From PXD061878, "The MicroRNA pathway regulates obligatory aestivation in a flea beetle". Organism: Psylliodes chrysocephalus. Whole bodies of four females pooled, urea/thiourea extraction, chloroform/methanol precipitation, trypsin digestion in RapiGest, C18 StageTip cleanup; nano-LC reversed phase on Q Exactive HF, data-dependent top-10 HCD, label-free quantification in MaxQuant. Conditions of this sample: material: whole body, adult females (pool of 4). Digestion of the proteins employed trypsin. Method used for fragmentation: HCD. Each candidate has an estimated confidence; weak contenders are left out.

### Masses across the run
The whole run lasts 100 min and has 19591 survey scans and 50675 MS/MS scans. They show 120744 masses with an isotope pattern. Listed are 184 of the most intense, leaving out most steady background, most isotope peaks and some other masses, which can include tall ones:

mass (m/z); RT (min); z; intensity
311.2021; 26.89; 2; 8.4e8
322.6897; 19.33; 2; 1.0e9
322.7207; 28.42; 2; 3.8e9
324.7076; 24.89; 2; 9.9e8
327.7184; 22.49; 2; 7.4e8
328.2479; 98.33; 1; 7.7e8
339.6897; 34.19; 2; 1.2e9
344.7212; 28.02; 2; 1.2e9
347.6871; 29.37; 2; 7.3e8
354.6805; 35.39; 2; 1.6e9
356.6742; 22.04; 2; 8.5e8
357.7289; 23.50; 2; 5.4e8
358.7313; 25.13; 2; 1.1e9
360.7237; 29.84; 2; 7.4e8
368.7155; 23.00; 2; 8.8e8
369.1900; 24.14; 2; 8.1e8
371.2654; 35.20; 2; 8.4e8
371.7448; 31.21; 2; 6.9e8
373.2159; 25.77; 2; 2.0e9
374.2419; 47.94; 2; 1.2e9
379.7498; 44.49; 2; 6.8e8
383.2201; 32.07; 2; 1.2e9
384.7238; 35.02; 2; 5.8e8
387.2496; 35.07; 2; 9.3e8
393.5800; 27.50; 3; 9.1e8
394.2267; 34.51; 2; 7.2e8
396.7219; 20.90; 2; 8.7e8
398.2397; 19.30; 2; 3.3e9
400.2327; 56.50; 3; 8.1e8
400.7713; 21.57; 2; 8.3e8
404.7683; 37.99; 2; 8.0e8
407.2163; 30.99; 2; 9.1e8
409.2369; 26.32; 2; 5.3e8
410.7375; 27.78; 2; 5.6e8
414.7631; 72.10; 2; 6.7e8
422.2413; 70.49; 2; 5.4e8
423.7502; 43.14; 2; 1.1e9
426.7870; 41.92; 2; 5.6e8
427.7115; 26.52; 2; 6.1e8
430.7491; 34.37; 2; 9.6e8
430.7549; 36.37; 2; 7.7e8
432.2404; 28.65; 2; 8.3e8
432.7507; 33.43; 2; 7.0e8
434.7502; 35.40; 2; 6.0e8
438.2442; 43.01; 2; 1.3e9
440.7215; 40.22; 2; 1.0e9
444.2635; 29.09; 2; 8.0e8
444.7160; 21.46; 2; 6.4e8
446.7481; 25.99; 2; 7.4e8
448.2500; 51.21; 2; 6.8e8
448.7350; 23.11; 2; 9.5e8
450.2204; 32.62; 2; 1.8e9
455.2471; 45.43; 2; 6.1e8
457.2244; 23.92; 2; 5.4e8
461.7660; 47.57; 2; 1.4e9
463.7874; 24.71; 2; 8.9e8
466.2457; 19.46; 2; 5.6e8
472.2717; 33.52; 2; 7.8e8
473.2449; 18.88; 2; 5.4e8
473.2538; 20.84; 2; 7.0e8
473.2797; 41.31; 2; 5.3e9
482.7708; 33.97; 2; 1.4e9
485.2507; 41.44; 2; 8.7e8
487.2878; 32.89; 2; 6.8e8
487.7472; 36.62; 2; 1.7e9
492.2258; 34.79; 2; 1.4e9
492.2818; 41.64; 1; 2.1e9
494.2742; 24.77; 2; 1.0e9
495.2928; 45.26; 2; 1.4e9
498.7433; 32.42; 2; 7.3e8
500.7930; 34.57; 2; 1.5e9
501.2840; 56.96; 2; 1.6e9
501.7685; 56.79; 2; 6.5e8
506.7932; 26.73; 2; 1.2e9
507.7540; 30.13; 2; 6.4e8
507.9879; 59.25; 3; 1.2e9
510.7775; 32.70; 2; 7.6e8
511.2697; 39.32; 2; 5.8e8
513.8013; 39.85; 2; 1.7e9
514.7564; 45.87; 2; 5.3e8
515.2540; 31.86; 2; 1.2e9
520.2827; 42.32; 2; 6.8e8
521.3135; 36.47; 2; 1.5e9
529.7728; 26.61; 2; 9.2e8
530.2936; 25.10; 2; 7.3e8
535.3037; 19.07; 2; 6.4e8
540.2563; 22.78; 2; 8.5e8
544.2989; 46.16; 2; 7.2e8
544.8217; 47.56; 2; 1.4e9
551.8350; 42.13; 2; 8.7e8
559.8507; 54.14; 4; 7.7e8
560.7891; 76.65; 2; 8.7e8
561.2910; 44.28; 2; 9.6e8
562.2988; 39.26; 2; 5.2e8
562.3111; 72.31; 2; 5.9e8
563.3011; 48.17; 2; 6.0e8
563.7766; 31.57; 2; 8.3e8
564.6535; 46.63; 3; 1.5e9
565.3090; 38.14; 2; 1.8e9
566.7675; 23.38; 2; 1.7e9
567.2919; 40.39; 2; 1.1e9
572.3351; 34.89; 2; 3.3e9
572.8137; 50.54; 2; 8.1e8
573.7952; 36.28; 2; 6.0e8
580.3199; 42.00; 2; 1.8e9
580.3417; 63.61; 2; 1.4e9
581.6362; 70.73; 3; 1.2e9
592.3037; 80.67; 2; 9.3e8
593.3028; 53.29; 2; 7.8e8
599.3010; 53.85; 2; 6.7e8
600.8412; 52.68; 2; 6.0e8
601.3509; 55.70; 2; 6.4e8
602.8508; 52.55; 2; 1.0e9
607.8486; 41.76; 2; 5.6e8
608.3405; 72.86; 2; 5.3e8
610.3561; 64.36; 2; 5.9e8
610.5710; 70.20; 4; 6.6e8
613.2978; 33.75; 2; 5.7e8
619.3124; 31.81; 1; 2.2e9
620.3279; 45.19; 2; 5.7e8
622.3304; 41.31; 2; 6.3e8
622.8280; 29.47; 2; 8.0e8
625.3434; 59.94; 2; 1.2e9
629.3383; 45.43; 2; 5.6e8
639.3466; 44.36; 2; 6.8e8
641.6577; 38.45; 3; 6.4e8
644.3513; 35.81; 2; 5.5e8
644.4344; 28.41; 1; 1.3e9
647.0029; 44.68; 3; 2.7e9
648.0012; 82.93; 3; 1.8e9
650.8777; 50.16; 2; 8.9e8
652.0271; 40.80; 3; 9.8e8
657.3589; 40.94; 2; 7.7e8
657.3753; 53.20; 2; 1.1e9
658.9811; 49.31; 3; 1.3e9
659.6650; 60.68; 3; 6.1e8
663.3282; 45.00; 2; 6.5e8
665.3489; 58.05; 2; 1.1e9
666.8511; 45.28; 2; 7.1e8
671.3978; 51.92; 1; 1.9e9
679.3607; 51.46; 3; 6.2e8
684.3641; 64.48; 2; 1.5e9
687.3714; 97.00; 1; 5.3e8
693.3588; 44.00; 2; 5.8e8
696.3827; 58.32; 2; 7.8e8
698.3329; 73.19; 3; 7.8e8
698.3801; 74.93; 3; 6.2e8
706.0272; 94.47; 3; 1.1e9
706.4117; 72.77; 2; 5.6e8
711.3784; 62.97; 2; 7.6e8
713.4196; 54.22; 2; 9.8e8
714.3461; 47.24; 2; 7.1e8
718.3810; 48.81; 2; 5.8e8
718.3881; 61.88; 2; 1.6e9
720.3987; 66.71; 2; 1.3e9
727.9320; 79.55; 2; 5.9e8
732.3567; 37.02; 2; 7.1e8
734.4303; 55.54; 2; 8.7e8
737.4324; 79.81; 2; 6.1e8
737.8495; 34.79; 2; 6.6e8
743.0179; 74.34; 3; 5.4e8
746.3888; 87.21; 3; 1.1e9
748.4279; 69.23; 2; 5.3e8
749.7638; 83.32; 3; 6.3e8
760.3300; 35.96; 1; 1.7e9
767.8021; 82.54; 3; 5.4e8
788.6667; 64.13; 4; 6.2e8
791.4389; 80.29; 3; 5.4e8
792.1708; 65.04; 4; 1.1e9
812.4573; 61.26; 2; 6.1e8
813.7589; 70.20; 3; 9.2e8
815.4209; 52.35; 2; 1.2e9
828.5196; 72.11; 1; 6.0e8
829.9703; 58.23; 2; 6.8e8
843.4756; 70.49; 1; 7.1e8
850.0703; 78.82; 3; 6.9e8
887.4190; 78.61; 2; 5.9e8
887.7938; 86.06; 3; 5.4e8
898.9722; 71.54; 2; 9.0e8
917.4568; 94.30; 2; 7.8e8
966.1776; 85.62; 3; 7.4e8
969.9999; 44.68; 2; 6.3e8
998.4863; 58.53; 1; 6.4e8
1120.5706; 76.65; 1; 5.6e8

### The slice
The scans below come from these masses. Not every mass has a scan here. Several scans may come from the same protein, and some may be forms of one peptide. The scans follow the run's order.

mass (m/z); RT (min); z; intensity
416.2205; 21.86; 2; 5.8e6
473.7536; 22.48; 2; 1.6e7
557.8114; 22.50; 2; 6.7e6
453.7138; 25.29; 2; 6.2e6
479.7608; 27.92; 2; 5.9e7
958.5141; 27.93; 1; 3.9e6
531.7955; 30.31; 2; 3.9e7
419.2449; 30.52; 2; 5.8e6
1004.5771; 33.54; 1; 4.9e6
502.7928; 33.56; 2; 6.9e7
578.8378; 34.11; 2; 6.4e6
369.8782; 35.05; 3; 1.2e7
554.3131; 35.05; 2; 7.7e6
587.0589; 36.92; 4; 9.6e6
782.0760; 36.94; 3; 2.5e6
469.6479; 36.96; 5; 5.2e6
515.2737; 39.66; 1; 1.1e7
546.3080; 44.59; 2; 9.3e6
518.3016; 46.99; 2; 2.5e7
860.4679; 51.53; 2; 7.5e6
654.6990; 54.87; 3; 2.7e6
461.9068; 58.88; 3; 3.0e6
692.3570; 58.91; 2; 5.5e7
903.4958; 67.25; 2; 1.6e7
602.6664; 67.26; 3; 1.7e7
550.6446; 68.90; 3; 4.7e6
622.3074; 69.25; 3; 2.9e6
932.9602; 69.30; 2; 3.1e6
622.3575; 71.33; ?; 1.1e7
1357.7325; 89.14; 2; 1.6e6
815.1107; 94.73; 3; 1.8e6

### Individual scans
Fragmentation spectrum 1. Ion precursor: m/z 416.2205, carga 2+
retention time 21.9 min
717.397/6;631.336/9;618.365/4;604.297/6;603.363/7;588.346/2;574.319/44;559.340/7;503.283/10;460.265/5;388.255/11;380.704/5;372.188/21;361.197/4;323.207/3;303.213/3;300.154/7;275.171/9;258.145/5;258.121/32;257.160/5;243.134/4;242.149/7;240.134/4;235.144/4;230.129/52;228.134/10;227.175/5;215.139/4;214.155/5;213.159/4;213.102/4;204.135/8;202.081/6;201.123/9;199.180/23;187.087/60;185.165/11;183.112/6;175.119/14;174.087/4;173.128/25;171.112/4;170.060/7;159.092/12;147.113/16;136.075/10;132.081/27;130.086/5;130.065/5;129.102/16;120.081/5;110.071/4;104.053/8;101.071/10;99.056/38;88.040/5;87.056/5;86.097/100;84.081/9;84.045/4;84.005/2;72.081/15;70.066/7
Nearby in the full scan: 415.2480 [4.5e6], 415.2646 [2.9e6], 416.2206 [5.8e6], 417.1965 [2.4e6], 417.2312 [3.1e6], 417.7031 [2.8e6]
Ranked matches:
#1 AWADIQK, probability 99%
Peak assignments: 147.113 is y1+ +K | 275.171 is y2+ +Q | 388.255 is y3+ +I | 503.283 is y4+ +D | 574.319 is y5+ +A | 380.704 is y6++ +W | 258.121 is b2+ +AW | 129.102 is y1-H2O+ | 130.086 is y1-NH3+ | 257.160 is y2-H2O+ | 258.145 is y2-NH3+ | 372.188 is y6-NH3++ | 230.129 is a2+ | 214.155 is internal-IQ-CO | 242.149 is internal-IQ | 300.154 is internal-ADI | 84.045 is immonium Q-NH3 | 84.081 is immonium K-NH3 | 86.097 is immonium L/I | 88.040 is immonium D | 101.071 is immonium Q | 159.092 is immonium W

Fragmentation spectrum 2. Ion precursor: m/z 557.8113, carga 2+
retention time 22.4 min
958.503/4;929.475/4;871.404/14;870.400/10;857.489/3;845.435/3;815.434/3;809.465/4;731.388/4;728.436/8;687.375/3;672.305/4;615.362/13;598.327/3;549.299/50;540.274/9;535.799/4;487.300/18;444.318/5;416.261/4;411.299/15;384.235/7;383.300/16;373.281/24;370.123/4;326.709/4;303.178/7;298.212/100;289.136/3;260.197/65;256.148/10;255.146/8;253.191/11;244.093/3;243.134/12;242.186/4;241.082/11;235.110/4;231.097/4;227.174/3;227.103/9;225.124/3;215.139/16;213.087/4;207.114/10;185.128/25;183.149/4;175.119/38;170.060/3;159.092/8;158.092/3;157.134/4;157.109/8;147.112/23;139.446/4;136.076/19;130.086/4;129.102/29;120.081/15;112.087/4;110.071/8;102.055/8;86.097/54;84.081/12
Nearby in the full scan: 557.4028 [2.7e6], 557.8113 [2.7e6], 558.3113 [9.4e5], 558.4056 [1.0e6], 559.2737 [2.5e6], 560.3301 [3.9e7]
Ranked matches:
#1 RLNPLTNMR, probability 99%
Peak assignments: 175.119 is y1+ +R | 731.388 is y6+ | 845.435 is y7+ +N | 384.235 is b3+ +RLN | 809.465 is b7+ | 157.109 is y1-H2O+ | 158.092 is y1-NH3+ | 289.136 is y2-NH3+ | 549.299 is precursor-NH3++ | 86.097 is immonium L/I | 112.087 is immonium R-NH3

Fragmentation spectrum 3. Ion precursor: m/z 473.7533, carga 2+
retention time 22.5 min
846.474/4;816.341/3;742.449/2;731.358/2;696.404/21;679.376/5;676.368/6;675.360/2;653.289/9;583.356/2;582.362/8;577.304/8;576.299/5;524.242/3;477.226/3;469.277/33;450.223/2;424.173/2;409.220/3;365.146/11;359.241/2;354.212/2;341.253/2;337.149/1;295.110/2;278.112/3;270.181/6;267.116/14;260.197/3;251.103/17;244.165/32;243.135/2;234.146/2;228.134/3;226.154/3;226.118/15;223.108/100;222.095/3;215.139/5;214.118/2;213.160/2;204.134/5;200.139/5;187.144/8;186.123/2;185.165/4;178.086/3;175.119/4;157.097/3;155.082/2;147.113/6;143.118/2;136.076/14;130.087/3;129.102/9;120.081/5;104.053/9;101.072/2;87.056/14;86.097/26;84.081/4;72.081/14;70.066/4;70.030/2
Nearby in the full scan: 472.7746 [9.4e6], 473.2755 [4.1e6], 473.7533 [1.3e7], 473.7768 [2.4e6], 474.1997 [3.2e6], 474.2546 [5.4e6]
Ranked matches:
#1 SYNLPQPK, probability 99%
Peak assignments: 147.113 is y1+ +K | 244.165 is y2+ +P | 469.277 is y4+ +PQ | 582.362 is y5+ +L | 696.404 is y6+ +N | 251.103 is b2+ +SY | 365.146 is b3+ +N | 129.102 is y1-H2O+ | 130.087 is y1-NH3+ | 226.154 is y2-H2O+ | 354.212 is y3-H2O+ | 679.376 is y6-NH3+ | 223.108 is a2+ | 337.149 is a3+ | 200.139 is internal-NL-CO | 226.118 is internal-PQ | 228.134 is internal-NL | 278.112 is internal-YN | 70.066 is immonium P | 84.081 is immonium K-NH3 | 86.097 is immonium L/I | 87.056 is immonium N | 101.072 is immonium Q | 136.076 is immonium Y

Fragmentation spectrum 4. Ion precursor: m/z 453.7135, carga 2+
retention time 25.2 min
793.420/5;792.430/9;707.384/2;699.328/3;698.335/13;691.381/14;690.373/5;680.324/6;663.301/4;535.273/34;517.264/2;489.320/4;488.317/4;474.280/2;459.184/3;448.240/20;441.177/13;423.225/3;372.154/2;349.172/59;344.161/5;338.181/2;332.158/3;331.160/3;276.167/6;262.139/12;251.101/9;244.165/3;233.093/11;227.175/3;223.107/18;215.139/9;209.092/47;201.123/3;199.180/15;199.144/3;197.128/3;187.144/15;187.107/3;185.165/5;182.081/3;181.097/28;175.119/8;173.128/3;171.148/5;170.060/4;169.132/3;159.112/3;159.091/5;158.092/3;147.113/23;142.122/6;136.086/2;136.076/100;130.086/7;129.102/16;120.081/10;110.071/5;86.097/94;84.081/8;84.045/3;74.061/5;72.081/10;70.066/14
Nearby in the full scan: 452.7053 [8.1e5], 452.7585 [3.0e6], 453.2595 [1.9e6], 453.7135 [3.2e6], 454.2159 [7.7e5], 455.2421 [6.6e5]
Ranked matches:
#1 [Gln->pyro-Glu]-QPYSVSDK, probability 99%
Peak assignments: 147.113 is y1+ +K | 262.139 is y2+ +D | 349.172 is y3+ +S | 448.240 is y4+ +V | 535.273 is y5+ +S | 698.335 is y6+ +Y | 209.092 is b2+ +[Gln->pyro-Glu]-QP | 372.154 is b3+ +Y | 459.184 is b4+ +S | 129.102 is y1-H2O+ | 130.086 is y1-NH3+ | 331.160 is y3-H2O+ | 517.264 is y5-H2O+ | 680.324 is y6-H2O+ | 441.177 is b4-H2O+ | 84.045 is a1+ | 181.097 is a2+ | 344.161 is a3+ | 159.112 is internal-SV-CO | 187.107 is internal-SV | 223.107 is internal-YS-CO | 233.093 is internal-YS-H2O | 251.101 is internal-YS | 70.066 is immonium P | 72.081 is immonium V | 84.081 is immonium K-NH3 | 136.076 is immonium Y

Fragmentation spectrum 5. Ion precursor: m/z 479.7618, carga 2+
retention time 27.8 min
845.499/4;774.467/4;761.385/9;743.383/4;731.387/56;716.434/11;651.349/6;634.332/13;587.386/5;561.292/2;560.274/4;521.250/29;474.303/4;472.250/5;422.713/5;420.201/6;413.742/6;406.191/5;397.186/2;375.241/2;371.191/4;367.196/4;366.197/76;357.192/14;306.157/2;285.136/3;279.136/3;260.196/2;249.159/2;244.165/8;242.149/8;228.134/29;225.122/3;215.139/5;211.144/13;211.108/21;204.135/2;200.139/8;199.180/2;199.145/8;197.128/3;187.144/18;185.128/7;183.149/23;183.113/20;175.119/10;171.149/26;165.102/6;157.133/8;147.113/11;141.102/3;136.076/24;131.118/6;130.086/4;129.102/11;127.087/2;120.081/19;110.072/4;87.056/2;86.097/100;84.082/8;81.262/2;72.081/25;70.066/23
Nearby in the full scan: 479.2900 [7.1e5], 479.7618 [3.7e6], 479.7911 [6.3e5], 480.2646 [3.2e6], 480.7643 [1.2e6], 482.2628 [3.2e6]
Compared with scan 2, this peptide measures about 156.10 Da lighter. Shared peaks include scan 2's y1+ and y6+. Shifted by that mass: scan 2's b3+ to 228.134 (b2+ here).
Ranked matches:
#1 LNPLTNMR, probability 99%
Peak assignments: 175.119 is y1+ +R | 306.157 is y2+ +M | 420.201 is y3+ +N | 521.250 is y4+ +T | 634.332 is y5+ +L | 731.387 is y6+ +P | 366.197 is y6++ | 228.134 is b2+ +LN | 357.192 is y6-H2O++ | 211.108 is b2-NH3+ | 200.139 is a2+ | 183.149 is internal-PL-CO | 187.144 is internal-LT-CO | 197.128 is internal-LT-H2O | 211.144 is internal-PL | 215.139 is internal-LT | 70.066 is immonium P | 86.097 is immonium L/I | 87.056 is immonium N

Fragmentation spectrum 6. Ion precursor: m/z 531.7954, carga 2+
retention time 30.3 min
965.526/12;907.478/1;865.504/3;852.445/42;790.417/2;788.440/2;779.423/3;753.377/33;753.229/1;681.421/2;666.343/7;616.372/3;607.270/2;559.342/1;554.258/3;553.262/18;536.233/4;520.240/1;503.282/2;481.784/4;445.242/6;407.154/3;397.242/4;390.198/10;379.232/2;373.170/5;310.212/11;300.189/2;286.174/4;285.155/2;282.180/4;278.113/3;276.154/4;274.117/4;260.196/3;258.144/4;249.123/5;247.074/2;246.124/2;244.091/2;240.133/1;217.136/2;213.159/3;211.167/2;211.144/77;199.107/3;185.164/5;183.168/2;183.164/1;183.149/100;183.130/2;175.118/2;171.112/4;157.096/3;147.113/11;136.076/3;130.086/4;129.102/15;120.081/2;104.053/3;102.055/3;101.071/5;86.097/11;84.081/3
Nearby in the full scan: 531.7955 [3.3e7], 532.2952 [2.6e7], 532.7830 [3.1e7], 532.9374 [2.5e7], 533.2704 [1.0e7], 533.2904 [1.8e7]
Ranked matches:
#1 PLVSIYNEK, probability 99%
Peak assignments: 147.113 is y1+ +K | 276.154 is y2+ +E | 390.198 is y3+ +N | 553.262 is y4+ +Y | 666.343 is y5+ +I | 753.377 is y6+ +S | 852.445 is y7+ +V | 965.526 is y8+ +L | 211.144 is b2+ +PL | 310.212 is b3+ +V | 397.242 is b4+ +S | 129.102 is y1-H2O+ | 130.086 is y1-NH3+ | 258.144 is y2-H2O+ | 373.170 is y3-NH3+ | 536.233 is y4-NH3+ | 379.232 is b4-H2O+ | 183.149 is a2+ | 185.164 is internal-LV-CO | 213.159 is internal-LV | 244.091 is internal-NE | 278.113 is internal-YN | 282.180 is internal-LVS-H2O | 300.189 is internal-LVS | 407.154 is internal-YNE | 520.240 is internal-IYNE | 84.081 is immonium K-NH3 | 86.097 is immonium L/I | 102.055 is immonium E | 136.076 is immonium Y

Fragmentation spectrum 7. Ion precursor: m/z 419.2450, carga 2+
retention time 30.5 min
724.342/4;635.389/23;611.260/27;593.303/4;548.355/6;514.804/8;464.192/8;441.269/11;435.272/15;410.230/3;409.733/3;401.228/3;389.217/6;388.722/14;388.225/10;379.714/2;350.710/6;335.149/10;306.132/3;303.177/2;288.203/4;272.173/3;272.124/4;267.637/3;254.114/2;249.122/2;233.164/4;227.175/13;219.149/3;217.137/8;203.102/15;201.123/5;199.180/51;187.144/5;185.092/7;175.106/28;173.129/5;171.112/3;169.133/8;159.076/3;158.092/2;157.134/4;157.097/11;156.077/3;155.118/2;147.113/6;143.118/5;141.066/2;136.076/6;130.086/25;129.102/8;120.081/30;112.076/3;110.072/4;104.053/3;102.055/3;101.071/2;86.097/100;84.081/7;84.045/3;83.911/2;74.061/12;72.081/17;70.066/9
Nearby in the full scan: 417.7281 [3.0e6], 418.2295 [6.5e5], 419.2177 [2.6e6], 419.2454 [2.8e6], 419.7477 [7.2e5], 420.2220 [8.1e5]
Ranked matches:
#1 TTSIFLR, probability 95%
Peak assignments: 288.203 is y2+ +LR | 435.272 is y3+ +F | 548.355 is y4+ +I | 635.389 is y5+ +S | 203.102 is b2+ +TT | 158.092 is y1-NH3+ | 185.092 is b2-H2O+ | 272.124 is b3-H2O+ | 74.061 is a1+ | 175.106 is a2+ | 86.097 is immonium L/I | 120.081 is immonium F

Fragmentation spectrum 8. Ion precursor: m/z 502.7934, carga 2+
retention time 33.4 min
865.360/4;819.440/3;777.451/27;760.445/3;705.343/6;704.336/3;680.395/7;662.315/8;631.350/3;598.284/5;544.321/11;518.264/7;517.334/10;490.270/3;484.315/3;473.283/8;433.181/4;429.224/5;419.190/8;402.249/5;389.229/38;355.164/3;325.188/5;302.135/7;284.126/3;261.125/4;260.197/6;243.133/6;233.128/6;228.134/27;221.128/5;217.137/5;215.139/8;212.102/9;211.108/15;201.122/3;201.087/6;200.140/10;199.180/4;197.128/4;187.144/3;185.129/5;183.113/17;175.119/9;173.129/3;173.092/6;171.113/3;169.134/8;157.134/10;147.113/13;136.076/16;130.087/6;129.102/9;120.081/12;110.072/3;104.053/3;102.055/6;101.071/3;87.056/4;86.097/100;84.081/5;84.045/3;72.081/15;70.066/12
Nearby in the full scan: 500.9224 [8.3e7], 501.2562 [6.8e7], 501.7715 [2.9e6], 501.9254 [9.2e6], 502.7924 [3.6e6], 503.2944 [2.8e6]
Ranked matches:
#1 LNPYSAVLK, probability 99%
Peak assignments: 147.113 is y1+ +K | 260.197 is y2+ +L | 517.334 is y5+ +SAV | 680.395 is y6+ +Y | 777.451 is y7+ +P | 389.229 is y7++ | 228.134 is b2+ +LN | 325.188 is b3+ +P | 129.102 is y1-H2O+ | 130.087 is y1-NH3+ | 211.108 is b2-NH3+ | 200.140 is a2+ | 171.113 is internal-AV | 212.102 is internal-NP | 233.128 is internal-PY-CO | 261.125 is internal-PY | 419.190 is internal-PYSA | 518.264 is internal-PYSAV | 70.066 is immonium P | 72.081 is immonium V | 84.081 is immonium K-NH3 | 86.097 is immonium L/I | 87.056 is immonium N | 136.076 is immonium Y

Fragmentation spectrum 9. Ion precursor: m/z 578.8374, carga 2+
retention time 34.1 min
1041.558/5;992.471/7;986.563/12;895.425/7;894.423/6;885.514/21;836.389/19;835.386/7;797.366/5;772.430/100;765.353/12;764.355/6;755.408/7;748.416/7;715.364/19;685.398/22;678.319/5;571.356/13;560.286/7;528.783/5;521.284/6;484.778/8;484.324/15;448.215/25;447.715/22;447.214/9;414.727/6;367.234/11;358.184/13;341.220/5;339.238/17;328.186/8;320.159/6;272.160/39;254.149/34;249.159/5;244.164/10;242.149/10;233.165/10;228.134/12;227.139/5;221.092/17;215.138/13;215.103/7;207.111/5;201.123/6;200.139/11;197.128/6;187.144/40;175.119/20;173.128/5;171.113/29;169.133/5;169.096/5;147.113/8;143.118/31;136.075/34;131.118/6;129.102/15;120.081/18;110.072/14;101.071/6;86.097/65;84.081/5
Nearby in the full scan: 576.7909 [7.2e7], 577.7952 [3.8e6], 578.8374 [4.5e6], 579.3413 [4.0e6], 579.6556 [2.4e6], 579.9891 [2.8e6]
Ranked matches:
#1 GLTISNSPVIR, probability 99%
Peak assignments: 175.119 is y1+ +R | 484.324 is y4+ +PVI | 571.356 is y5+ +S | 685.398 is y6+ +N | 772.430 is y7+ +S | 885.514 is y8+ +I | 986.563 is y9+ +T | 171.113 is b2+ +GL | 272.160 is b3+ +T | 755.408 is y7-NH3+ | 484.778 is y9-H2O++ | 254.149 is b3-H2O+ | 367.234 is b4-H2O+ | 143.118 is a2+ | 244.164 is a3+ | 169.133 is internal-PV-CO | 173.128 is internal-IS-CO | 187.144 is internal-LT-CO | 197.128 is internal-PV | 201.123 is internal-IS | 215.138 is internal-LT | 86.097 is immonium L/I

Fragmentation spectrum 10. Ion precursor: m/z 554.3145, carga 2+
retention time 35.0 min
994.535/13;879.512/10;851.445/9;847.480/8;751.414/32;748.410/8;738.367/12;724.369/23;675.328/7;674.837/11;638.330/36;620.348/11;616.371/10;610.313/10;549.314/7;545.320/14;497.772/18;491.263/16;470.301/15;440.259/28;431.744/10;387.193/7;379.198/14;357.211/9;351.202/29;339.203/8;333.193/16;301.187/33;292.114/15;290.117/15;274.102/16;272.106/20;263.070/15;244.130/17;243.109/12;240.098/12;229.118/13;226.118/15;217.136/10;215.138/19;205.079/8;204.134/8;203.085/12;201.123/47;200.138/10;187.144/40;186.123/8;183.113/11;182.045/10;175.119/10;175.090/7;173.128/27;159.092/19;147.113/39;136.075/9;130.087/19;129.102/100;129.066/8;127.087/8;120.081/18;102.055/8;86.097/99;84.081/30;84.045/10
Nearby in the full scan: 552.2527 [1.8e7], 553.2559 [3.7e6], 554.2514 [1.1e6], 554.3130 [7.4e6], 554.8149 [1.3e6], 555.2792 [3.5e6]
Ranked matches:
#1 LDKLFGTWK, probability 99%
Peak assignments: 147.113 is y1+ +K | 333.193 is y2+ +W | 491.263 is y4+ +GT | 638.330 is y5+ +F | 751.414 is y6+ +L | 879.512 is y7+ +K | 440.259 is y7++ | 994.535 is y8+ +D | 497.772 is y8++ | 229.118 is b2+ +LD | 357.211 is b3+ +K | 470.301 is b4+ +L | 129.102 is y1-H2O+ | 130.087 is y1-NH3+ | 431.744 is y7-NH3++ | 339.203 is b3-H2O+ | 201.123 is a2+ | 84.081 is immonium K-NH3 | 86.097 is immonium L/I | 120.081 is immonium F | 159.092 is immonium W

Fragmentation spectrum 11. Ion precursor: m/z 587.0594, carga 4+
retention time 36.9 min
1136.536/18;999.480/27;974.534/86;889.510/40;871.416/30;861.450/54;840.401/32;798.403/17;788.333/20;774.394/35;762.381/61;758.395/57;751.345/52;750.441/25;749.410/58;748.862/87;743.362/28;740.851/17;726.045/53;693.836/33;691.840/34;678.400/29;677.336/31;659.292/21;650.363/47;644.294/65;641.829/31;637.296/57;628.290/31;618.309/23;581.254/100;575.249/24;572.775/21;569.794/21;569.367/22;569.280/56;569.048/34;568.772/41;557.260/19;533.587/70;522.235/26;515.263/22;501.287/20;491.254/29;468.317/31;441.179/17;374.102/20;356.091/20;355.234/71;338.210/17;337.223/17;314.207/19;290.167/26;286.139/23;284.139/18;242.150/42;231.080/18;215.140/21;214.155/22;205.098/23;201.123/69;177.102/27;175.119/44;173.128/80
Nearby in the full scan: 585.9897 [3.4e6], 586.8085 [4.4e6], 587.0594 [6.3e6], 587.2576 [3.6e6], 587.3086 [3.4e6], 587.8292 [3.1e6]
Ranked matches:
#1 APIRPDVVNFVHQQVSMNHR picked at isotope +1, probability 99%
Peak assignments: 175.119 is y1+ +R | 557.260 is y4+ +MNH | 644.294 is y5+ +S | 743.362 is y6+ +V | 871.416 is y7+ +Q | 999.480 is y8+ +Q | 1136.536 is y9+ +H | 568.772 is y9++ | 618.309 is y10++ +V | 691.840 is y11++ +F | 748.862 is y12++ +N | 798.403 is y13++ +V | 726.045 is y18+++ | 758.395 is y19+++ +P | 569.048 is y19++++ | 650.363 is b6+ | 205.098 is y3-NH3++

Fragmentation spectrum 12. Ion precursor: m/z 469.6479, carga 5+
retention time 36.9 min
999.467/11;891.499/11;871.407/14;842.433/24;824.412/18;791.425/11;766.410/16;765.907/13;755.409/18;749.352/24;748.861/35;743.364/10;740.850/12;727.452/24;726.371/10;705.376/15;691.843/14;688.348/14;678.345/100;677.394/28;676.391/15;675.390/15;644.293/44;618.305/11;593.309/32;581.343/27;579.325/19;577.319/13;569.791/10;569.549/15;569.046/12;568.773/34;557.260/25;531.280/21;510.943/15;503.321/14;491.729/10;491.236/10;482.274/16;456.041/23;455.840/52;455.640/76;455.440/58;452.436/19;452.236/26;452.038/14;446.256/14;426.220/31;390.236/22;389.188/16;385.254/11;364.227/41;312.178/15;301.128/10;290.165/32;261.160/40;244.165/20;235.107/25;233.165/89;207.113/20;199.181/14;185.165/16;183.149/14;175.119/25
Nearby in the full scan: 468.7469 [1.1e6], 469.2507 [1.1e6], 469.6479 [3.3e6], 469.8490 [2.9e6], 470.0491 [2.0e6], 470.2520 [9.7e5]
Ranked matches:
#1 APIRPDVVNFVHQQVSMNHR, probability 99%
Peak assignments: 175.119 is y1+ +R | 312.178 is y2+ +H | 426.220 is y3+ +N | 557.260 is y4+ +M | 644.293 is y5+ +S | 743.364 is y6+ +V | 871.407 is y7+ +Q | 999.467 is y8+ +Q | 568.773 is y9++ +H | 618.305 is y10++ +V | 691.843 is y11++ +F | 748.861 is y12++ +N | 688.348 is y17+++ | 455.440 is y19^5 +PI | 678.345 is b18+++ | 491.236 is y8-H2O++ | 491.729 is y8-NH3++ | 482.274 is internal-IRPD | 579.325 is internal-PIRPD | 455.640 is y19^5 isotope | 455.840 is y19^5 2nd isotope | 456.041 is y19^5 3rd isotope

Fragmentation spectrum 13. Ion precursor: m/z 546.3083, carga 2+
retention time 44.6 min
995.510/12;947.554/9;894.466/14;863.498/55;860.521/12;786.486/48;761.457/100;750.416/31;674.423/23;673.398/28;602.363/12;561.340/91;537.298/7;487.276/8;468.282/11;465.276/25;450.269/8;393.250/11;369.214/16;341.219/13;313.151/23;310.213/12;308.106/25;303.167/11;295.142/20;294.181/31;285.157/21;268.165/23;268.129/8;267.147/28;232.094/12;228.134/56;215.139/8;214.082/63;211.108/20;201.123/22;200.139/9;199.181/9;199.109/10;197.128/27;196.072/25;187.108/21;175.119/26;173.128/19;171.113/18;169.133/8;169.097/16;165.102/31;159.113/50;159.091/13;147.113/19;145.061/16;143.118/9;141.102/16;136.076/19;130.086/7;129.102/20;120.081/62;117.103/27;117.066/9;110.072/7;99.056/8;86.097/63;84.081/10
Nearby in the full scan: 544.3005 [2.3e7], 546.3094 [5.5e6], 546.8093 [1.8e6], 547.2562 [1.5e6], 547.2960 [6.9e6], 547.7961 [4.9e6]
Ranked matches:
#1 GSSVSLPAVFK, probability 99%
Peak assignments: 147.113 is y1+ +K | 294.181 is y2+ +F | 393.250 is y3+ +V | 561.340 is y5+ +PA | 674.423 is y6+ +L | 761.457 is y7+ +S | 860.521 is y8+ +V | 947.554 is y9+ +S | 145.061 is b2+ +GS | 232.094 is b3+ +S | 129.102 is y1-H2O+ | 130.086 is y1-NH3+ | 465.276 is y9-H2O++ | 214.082 is b3-H2O+ | 313.151 is b4-H2O+ | 117.066 is a2+ | 537.298 is precursor-H2O++ | 268.165 is internal-PAV | 369.214 is internal-SLPA | 84.081 is immonium K-NH3 | 86.097 is immonium L/I | 120.081 is immonium F

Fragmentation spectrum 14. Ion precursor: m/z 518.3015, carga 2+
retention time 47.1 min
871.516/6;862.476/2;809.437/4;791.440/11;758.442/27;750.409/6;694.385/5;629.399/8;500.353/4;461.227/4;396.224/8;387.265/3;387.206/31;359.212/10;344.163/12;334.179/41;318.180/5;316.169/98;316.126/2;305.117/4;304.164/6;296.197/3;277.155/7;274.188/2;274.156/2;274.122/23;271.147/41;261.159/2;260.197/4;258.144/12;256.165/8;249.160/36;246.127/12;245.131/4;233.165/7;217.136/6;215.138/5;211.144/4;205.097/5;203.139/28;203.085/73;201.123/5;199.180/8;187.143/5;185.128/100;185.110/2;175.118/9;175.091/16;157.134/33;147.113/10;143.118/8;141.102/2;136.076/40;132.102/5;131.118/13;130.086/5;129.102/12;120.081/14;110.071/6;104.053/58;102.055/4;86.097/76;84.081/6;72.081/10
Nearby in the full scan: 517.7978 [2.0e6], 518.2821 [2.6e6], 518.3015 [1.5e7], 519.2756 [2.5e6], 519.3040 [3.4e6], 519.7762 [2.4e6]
Ranked matches:
#1 YLEELIVR picked at isotope +1, probability 95%
Peak assignments: 175.118 is y1+ +R | 274.188 is y2+ +V | 387.265 is y3+ +I | 500.353 is y4+ +L | 629.399 is y5+ +E | 758.442 is y6+ +E | 871.516 is y7+ +L | 277.155 is b2+ +YL | 249.160 is a2+ | 72.081 is immonium V | 86.097 is immonium L/I | 102.055 is immonium E | 136.076 is immonium Y

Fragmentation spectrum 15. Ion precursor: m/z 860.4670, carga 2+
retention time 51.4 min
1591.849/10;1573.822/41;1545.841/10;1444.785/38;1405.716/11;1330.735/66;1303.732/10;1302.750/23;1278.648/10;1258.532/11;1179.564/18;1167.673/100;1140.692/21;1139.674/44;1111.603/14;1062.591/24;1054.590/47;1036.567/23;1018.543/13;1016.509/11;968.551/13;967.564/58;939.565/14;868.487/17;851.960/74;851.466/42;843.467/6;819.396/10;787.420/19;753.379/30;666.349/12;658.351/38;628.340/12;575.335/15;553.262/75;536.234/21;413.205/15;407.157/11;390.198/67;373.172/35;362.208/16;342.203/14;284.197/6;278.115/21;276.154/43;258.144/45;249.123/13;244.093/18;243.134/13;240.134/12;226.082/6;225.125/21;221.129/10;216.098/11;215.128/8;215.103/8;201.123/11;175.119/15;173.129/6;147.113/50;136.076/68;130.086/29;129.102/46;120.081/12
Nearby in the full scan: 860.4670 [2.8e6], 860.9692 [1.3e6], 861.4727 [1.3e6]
Relative to scan 6, this peptide measures about 657.34 Da heavier. Shared peaks include scan 6's y1+, y2+, y3+, y4+, y5+ and y6+. Shifted by that mass: scan 6's b2+ to 868.487 (b8+ here), b3+ to 967.564 (b9+ here), b4+ to 1054.590 (b10+ here).
Ranked matches:
#1 [Acetyl]-SLSTARPLVSIYNEK, probability 99%
Peak assignments: 147.113 is y1+ +K | 276.154 is y2+ +E | 390.198 is y3+ +N | 553.262 is y4+ +Y | 666.349 is y5+ +I | 753.379 is y6+ +S | 1062.591 is y9+ +PLV | 243.134 is b2+ +[Acetyl]-SL | 658.351 is b6+ | 868.487 is b8+ +PL | 967.564 is b9+ +V | 1054.590 is b10+ +S | 1167.673 is b11+ +I | 1330.735 is b12+ +Y | 1444.785 is b13+ +N | 1573.822 is b14+ +E | 787.420 is b14++ | 129.102 is y1-H2O+ | 130.086 is y1-NH3+ | 258.144 is y2-H2O+ | 373.172 is y3-NH3+ | 536.234 is y4-NH3+ | 225.125 is b2-H2O+ | 413.205 is b4-H2O+ | 575.335 is b11-H2O++ | 939.565 is a9+ | 1139.674 is a11+ | 1302.750 is a12+ | 851.466 is precursor-H2O++ | 851.960 is precursor-NH3++ | 173.129 is internal-LS-CO | 201.123 is internal-LS | 216.098 is internal-NE-CO | 226.082 is internal-NE-H2O | 244.093 is internal-NE | 278.115 is internal-YN | 407.157 is internal-YNE | 136.076 is immonium Y

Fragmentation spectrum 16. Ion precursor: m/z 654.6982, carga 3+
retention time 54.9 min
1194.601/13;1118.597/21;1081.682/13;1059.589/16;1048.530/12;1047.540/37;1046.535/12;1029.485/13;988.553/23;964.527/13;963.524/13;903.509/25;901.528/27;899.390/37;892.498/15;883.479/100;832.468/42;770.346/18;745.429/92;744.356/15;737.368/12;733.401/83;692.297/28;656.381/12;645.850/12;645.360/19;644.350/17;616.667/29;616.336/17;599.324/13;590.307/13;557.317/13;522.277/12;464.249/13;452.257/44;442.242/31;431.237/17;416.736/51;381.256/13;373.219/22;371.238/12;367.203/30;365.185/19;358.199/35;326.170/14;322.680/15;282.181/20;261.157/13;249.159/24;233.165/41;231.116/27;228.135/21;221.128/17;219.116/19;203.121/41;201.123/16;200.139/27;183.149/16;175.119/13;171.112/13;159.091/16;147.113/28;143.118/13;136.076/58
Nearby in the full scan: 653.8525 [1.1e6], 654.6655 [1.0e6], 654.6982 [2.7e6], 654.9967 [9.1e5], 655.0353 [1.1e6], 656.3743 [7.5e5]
Ranked matches:
#1 RYALASAVAASGVPALVMSK, probability 99%
Peak assignments: 147.113 is y1+ +K | 365.185 is y3+ +MS | 464.249 is y4+ +V | 745.429 is y7+ +PAL | 373.219 is y7++ | 901.528 is y9+ +GV | 988.553 is y10+ +S | 1059.589 is y11+ +A | 733.401 is b7+ | 367.203 is b7++ | 832.468 is b8+ +V | 416.736 is b8++ | 903.509 is b9+ +A | 452.257 is b9++ | 1118.597 is b12+ +ASG | 557.317 is b5-H2O+ | 644.350 is b6-H2O+ | 322.680 is b6-H2O++ | 358.199 is b7-H2O++ | 143.118 is internal-AV-CO | 171.112 is internal-AV | 203.121 is internal-VM-CO | 231.116 is internal-VM | 282.181 is internal-PAL | 599.324 is internal-PALVMS | 136.076 is immonium Y

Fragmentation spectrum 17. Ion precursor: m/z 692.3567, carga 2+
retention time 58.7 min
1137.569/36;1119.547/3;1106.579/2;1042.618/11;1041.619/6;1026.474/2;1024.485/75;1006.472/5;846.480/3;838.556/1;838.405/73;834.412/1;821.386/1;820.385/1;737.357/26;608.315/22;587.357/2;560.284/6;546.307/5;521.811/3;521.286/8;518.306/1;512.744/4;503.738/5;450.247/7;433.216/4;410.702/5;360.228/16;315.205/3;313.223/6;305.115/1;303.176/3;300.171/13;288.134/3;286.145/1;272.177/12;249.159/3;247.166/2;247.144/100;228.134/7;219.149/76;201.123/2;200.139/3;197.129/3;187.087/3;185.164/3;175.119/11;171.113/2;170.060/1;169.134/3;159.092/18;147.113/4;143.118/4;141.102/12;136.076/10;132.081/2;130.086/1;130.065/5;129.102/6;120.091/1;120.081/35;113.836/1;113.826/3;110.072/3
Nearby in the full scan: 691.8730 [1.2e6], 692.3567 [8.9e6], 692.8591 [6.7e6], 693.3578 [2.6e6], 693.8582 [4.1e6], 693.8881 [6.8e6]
Ranked matches:
#1 FVIWTESAFQR, probability 99%
Peak assignments: 175.119 is y1+ +R | 303.176 is y2+ +Q | 450.247 is y3+ +F | 521.286 is y4+ +A | 608.315 is y5+ +S | 737.357 is y6+ +E | 838.405 is y7+ +T | 1024.485 is y8+ +W | 512.744 is y8++ | 1137.569 is y9+ +I | 247.144 is b2+ +FV | 360.228 is b3+ +I | 546.307 is b4+ +W | 433.216 is y3-NH3+ | 821.386 is y7-NH3+ | 410.702 is y7-H2O++ | 1006.472 is y8-H2O+ | 503.738 is y8-H2O++ | 560.284 is y9-H2O++ | 219.149 is a2+ | 272.177 is internal-IW-CO | 288.134 is internal-WT | 300.171 is internal-IW | 120.081 is immonium F | 159.092 is immonium W

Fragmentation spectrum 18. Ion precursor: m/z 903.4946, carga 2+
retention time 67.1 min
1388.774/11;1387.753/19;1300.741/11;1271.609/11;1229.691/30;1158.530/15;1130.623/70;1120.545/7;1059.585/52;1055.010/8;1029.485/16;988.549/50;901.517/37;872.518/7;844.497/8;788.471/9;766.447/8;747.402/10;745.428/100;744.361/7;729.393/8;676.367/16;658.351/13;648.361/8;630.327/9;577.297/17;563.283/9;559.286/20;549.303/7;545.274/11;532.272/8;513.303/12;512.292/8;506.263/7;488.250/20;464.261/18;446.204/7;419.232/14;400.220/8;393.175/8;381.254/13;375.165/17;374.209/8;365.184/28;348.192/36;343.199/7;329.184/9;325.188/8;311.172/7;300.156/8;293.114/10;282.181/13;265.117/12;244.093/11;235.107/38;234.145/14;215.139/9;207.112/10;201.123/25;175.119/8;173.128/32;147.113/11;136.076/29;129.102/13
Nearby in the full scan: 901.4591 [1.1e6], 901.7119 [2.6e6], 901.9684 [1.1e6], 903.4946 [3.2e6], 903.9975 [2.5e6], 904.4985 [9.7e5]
Against scan 16, this peptide measures about 156.10 Da lighter. Shared peaks include that scan's y1+, y3+, y7+, y9+, y10+ and y11+. Moved by the same mass: that scan's b7+ to 577.297 (b6+ here), b8+ to 676.367 (b7+ here), b9+ to 747.402 (b8+ here).
Ranked matches:
#1 YALASAVAASGVPALVMSK, probability 99%
Peak assignments: 147.113 is y1+ +K | 234.145 is y2+ +S | 365.184 is y3+ +M | 745.428 is y7+ | 844.497 is y8+ +V | 901.517 is y9+ +G | 988.549 is y10+ +S | 1059.585 is y11+ +A | 1130.623 is y12+ +A | 1229.691 is y13+ +V | 1387.753 is y15+ +SA | 235.107 is b2+ +YA | 348.192 is b3+ +L | 419.232 is b4+ +A | 506.263 is b5+ +S | 577.297 is b6+ +A | 676.367 is b7+ +V | 747.402 is b8+ +A | 129.102 is y1-H2O+ | 488.250 is b5-H2O+ | 559.286 is b6-H2O+ | 658.351 is b7-H2O+ | 729.393 is b8-H2O+ | 207.112 is a2+ | 549.303 is a6+ | 282.181 is internal-PAL | 325.188 is internal-GVPA | 329.184 is internal-ASAV | 343.199 is internal-ALAS | 512.292 is internal-PALVM | 136.076 is immonium Y

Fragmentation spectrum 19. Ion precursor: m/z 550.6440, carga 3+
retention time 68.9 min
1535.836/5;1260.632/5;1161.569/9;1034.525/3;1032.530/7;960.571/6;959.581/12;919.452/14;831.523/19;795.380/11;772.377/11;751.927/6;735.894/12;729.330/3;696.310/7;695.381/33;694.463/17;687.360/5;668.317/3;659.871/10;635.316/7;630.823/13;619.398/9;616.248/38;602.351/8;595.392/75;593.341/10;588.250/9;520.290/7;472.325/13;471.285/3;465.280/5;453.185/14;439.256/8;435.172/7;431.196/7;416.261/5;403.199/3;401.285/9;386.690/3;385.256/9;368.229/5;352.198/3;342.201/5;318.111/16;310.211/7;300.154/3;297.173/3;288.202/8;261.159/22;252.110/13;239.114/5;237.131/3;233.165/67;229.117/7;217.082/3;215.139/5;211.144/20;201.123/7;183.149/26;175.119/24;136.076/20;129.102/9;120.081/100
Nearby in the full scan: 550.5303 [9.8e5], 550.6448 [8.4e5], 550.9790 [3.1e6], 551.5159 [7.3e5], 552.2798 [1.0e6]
Ranked matches:
#1 FLADMIQHVPLPLR, probability 99%
Peak assignments: 175.119 is y1+ +R | 288.202 is y2+ +L | 385.256 is y3+ +P | 595.392 is y5+ +PL | 694.463 is y6+ +V | 831.523 is y7+ +H | 416.261 is y7++ | 959.581 is y8+ +Q | 602.351 is y10++ +MI | 659.871 is y11++ +D | 695.381 is y12++ +A | 751.927 is y13++ +L | 261.159 is b2+ +FL | 368.229 is y3-NH3+ | 233.165 is a2+ | 183.149 is internal-PL-CO | 211.144 is internal-PL | 300.154 is internal-LAD | 310.211 is internal-VPL | 318.111 is internal-ADM | 431.196 is internal-LADM | 120.081 is immonium F

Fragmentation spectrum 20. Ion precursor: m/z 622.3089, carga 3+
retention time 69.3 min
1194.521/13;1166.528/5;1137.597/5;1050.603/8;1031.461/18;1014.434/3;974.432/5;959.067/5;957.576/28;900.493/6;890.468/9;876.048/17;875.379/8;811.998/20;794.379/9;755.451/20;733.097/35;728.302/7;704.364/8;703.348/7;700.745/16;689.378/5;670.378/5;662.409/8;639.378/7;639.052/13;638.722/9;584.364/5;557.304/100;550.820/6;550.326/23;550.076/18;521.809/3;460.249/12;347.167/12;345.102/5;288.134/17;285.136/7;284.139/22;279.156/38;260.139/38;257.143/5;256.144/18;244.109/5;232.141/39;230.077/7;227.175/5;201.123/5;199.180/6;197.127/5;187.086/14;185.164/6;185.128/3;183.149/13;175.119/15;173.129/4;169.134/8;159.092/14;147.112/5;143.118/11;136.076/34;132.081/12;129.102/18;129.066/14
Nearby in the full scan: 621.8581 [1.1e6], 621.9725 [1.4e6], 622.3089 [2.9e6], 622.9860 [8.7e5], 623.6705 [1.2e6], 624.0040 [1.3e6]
Ranked matches:
#1 NDDVFHFVGYIPIDGR picked at isotope +1, probability 99%
Peak assignments: 175.119 is y1+ +R | 232.141 is y2+ +G | 347.167 is y3+ +D | 460.249 is y4+ +I | 557.304 is y5+ +P | 279.156 is y5++ | 670.378 is y6+ +I | 890.468 is y8+ +GY | 230.077 is b2+ +ND | 345.102 is b3+ +D | 728.302 is b6+ +VFH | 875.379 is b7+ +F | 974.432 is b8+ +V | 1031.461 is b9+ +G | 1194.521 is b10+ +Y | 1014.434 is b9-NH3+ | 1166.528 is a10+ | 136.076 is immonium Y

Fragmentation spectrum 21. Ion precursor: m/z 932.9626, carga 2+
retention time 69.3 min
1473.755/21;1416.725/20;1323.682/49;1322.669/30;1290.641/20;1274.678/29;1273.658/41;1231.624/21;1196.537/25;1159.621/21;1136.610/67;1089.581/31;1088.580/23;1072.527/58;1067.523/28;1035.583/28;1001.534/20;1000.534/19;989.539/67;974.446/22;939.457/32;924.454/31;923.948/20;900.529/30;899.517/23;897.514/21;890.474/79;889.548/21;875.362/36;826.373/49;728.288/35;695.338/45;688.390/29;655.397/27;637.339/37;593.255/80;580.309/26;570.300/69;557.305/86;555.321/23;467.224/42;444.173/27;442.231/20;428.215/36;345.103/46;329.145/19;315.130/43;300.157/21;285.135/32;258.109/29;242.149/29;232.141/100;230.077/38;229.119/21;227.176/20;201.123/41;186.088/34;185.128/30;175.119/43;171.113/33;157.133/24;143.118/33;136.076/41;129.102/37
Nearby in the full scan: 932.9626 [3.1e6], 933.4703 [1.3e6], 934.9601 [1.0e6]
Ranked matches:
#1 NDDVFHFVGYIPIDGR picked at isotope +1, probability 90%
Peak assignments: 175.119 is y1+ +R | 232.141 is y2+ +G | 557.305 is y5+ +PID | 890.474 is y8+ +GYI | 989.539 is y9+ +V | 1136.610 is y10+ +F | 1273.658 is y11+ +H | 637.339 is y11++ | 230.077 is b2+ +ND | 345.103 is b3+ +D | 444.173 is b4+ +V | 875.362 is b7+ +FHF | 974.446 is b8+ +V | 923.948 is precursor-NH3++ | 136.076 is immonium Y | 924.454 is precursor-NH3++ isotope

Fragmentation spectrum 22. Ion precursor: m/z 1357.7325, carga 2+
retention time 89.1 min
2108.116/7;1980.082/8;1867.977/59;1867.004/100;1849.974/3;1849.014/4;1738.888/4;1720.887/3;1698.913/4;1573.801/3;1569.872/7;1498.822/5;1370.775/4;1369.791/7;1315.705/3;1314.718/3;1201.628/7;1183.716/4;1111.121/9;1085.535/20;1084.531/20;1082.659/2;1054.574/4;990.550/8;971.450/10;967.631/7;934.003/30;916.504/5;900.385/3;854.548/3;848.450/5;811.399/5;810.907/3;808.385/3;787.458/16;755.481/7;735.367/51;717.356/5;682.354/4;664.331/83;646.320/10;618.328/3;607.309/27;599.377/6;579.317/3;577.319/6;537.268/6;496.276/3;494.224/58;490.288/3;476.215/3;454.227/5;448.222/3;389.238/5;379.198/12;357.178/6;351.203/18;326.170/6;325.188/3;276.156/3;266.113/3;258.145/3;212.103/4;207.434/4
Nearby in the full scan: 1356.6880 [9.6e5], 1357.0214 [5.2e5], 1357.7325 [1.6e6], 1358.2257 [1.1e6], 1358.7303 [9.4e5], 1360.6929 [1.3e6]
Ranked matches:
#1 [Gln->pyro-Glu]-QGPIDLGAIPAEAEWTDIVRPIIEK, probability 90%
Peak assignments: 276.156 is y2+ +EK | 389.238 is y3+ +I | 599.377 is y5+ +PI | 755.481 is y6+ +R | 854.548 is y7+ +V | 967.631 is y8+ +I | 1082.659 is y9+ +D | 1183.716 is y10+ +T | 1369.791 is y11+ +W | 1498.822 is y12+ +E | 1569.872 is y13+ +A | 1698.913 is y14+ +E | 1867.004 is y16+ +PA | 934.003 is y16++ | 1980.082 is y17+ +I | 990.550 is y17++ | 1054.574 is y19++ +GA | 1111.121 is y20++ +L | 266.113 is b3+ +[Gln->pyro-Glu]-QGP | 379.198 is b4+ +I | 494.224 is b5+ +D | 607.309 is b6+ +L | 664.331 is b7+ +G | 735.367 is b8+ +A | 848.450 is b9+ +I | 258.145 is y2-H2O+ | 1849.974 is y16-NH3+ | 476.215 is b5-H2O+ | 646.320 is b7-H2O+ | 717.356 is b8-H2O+ | 351.203 is a4+ | 579.317 is a6+ | 326.170 is internal-PID | 357.178 is internal-DLGA | 496.276 is internal-PIDLG

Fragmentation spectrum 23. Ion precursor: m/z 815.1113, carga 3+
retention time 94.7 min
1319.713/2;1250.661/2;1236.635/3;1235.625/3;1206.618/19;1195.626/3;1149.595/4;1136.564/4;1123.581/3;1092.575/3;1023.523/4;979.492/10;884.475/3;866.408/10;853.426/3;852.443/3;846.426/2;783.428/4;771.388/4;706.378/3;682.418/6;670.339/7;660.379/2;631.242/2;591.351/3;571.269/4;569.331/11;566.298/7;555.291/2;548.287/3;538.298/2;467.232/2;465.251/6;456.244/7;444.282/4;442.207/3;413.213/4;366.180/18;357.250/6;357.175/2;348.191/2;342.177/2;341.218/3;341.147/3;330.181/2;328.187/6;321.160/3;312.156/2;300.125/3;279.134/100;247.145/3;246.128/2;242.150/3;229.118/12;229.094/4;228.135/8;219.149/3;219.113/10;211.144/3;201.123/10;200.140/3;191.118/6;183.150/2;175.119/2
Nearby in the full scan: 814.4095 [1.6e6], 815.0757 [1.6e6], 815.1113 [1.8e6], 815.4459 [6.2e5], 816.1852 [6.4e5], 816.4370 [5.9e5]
Ranked matches:
#1 DLVQLIVNNNIGGIIC[Carbamidomethyl]DFSPLK picked at isotope +1, probability 95%
Peak assignments: 357.250 is y3+ +PLK | 444.282 is y4+ +S | 591.351 is y5+ +F | 706.378 is y6+ +D | 866.408 is y7+ +C[Carbamidomethyl] | 979.492 is y8+ +I | 1092.575 is y9+ +I | 1149.595 is y10+ +G | 1206.618 is y11+ +G | 1319.713 is y12+ +I | 229.118 is b2+ +DL | 328.187 is b3+ +V | 456.244 is b4+ +Q | 569.331 is b5+ +L | 682.418 is b6+ +I | 566.298 is y10-H2O++ | 201.123 is a2+ | 228.135 is internal-IGG | 341.218 is internal-LVQ | 342.177 is internal-NNI | 442.207 is internal-VNNN

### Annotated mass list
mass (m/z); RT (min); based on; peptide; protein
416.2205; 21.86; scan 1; AWADIQK; Large ribosomal subunit protein uL4 C-terminal domain-containing protein (A0A9P0CRF0)
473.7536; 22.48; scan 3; SYNLPQPK; Large ribosomal subunit protein uL4 C-terminal domain-containing protein (A0A9P0CRF0)
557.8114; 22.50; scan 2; RLNPLTNMR; Large ribosomal subunit protein uL4 C-terminal domain-containing protein (A0A9P0CRF0)
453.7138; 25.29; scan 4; [Gln->pyro-Glu]-QPYSVSDK; Large ribosomal subunit protein uL4 C-terminal domain-containing protein (A0A9P0CRF0)
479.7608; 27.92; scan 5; LNPLTNMR; Large ribosomal subunit protein uL4 C-terminal domain-containing protein (A0A9P0CRF0)
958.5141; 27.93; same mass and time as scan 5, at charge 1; LNPLTNMR; Large ribosomal subunit protein uL4 C-terminal domain-containing protein (A0A9P0CRF0)
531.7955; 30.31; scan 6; PLVSIYNEK; Large ribosomal subunit protein uL4 C-terminal domain-containing protein (A0A9P0CRF0)
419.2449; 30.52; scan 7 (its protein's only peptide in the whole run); TTSIFLR; Serrate RNA effector molecule homolog (A0A9P0CKI7) (rests on one peptide)
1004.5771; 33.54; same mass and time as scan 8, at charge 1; LNPYSAVLK; Large ribosomal subunit protein uL4 C-terminal domain-containing protein (A0A9P0CRF0)
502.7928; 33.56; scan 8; LNPYSAVLK; Large ribosomal subunit protein uL4 C-terminal domain-containing protein (A0A9P0CRF0)
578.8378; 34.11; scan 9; GLTISNSPVIR; Ubiquitin carboxyl-terminal hydrolase (A0A9P0CF93)
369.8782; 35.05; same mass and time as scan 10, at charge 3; LDKLFGTWK; Large ribosomal subunit protein uL4 C-terminal domain-containing protein (A0A9P0CRF0)
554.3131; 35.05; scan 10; LDKLFGTWK; Large ribosomal subunit protein uL4 C-terminal domain-containing protein (A0A9P0CRF0)
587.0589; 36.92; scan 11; APIRPDVVNFVHQQVSMNHR picked at isotope +1; Large ribosomal subunit protein uL4 C-terminal domain-containing protein (A0A9P0CRF0)
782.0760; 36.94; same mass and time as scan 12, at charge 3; APIRPDVVNFVHQQVSMNHR; Large ribosomal subunit protein uL4 C-terminal domain-containing protein (A0A9P0CRF0)
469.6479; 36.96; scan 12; APIRPDVVNFVHQQVSMNHR; Large ribosomal subunit protein uL4 C-terminal domain-containing protein (A0A9P0CRF0)
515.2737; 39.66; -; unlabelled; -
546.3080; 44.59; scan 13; GSSVSLPAVFK; Large ribosomal subunit protein uL4 C-terminal domain-containing protein (A0A9P0CRF0)
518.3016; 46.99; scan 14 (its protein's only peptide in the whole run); YLEELIVR picked at isotope +1; Deoxyribodipyrimidine photo-lyase (A0A9P0G6E3) (rests on one peptide)
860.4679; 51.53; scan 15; [Acetyl]-SLSTARPLVSIYNEK; Large ribosomal subunit protein uL4 C-terminal domain-containing protein (A0A9P0CRF0)
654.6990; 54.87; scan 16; RYALASAVAASGVPALVMSK; Large ribosomal subunit protein uL4 C-terminal domain-containing protein (A0A9P0CRF0)
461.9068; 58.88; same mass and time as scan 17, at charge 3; FVIWTESAFQR; Large ribosomal subunit protein uL4 C-terminal domain-containing protein (A0A9P0CRF0)
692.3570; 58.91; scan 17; FVIWTESAFQR; Large ribosomal subunit protein uL4 C-terminal domain-containing protein (A0A9P0CRF0)
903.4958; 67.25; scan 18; YALASAVAASGVPALVMSK; Large ribosomal subunit protein uL4 C-terminal domain-containing protein (A0A9P0CRF0)
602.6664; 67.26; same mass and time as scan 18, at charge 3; YALASAVAASGVPALVMSK; Large ribosomal subunit protein uL4 C-terminal domain-containing protein (A0A9P0CRF0)
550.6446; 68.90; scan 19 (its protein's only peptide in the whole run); FLADMIQHVPLPLR; ATP-dependent RNA helicase SUV3 homolog, mitochondrial (A0A9P0D252) (rests on one peptide)
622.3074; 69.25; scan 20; NDDVFHFVGYIPIDGR picked at isotope +1; Ubiquitin carboxyl-terminal hydrolase (A0A9P0CF93)
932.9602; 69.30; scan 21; NDDVFHFVGYIPIDGR picked at isotope +1; Ubiquitin carboxyl-terminal hydrolase (A0A9P0CF93)
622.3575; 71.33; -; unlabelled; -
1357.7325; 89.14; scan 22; [Gln->pyro-Glu]-QGPIDLGAIPAEAEWTDIVRPIIEK; Ubiquitin carboxyl-terminal hydrolase (A0A9P0CF93)
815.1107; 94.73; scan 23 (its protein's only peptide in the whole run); DLVQLIVNNNIGGIIC[Carbamidomethyl]DFSPLK picked at isotope +1; Deoxyribodipyrimidine photo-lyase (A0A9P0G6E3) (rests on one peptide)

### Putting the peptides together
- Scans 1, 2, 3, 4, 5, 6, 8, 10, 11, 12, 13, 15, 16, 17 and 18: 14 peptides of Large ribosomal subunit protein uL4 C-terminal domain-containing protein (PSYICH_LOCUS5565, A0A9P0CRF0). These scans cover residues 2-16, 22-60, 124-143, 179-185, 252-271, 279-286, 318-326 and 331-339 of its 407 residues.
- Scans 9, 20, 21 and 22: 3 peptides of Ubiquitin carboxyl-terminal hydrolase (PSYICH_LOCUS2372, A0A9P0CF93). These scans cover residues 127-137, 159-174 and 183-207 of its 322 residues.
- Scans 14 and 23: 2 peptides of Deoxyribodipyrimidine photo-lyase (PSYICH_LOCUS2678, A0A9P0G6E3). These scans cover residues 142-163 and 331-338 of its 524 residues.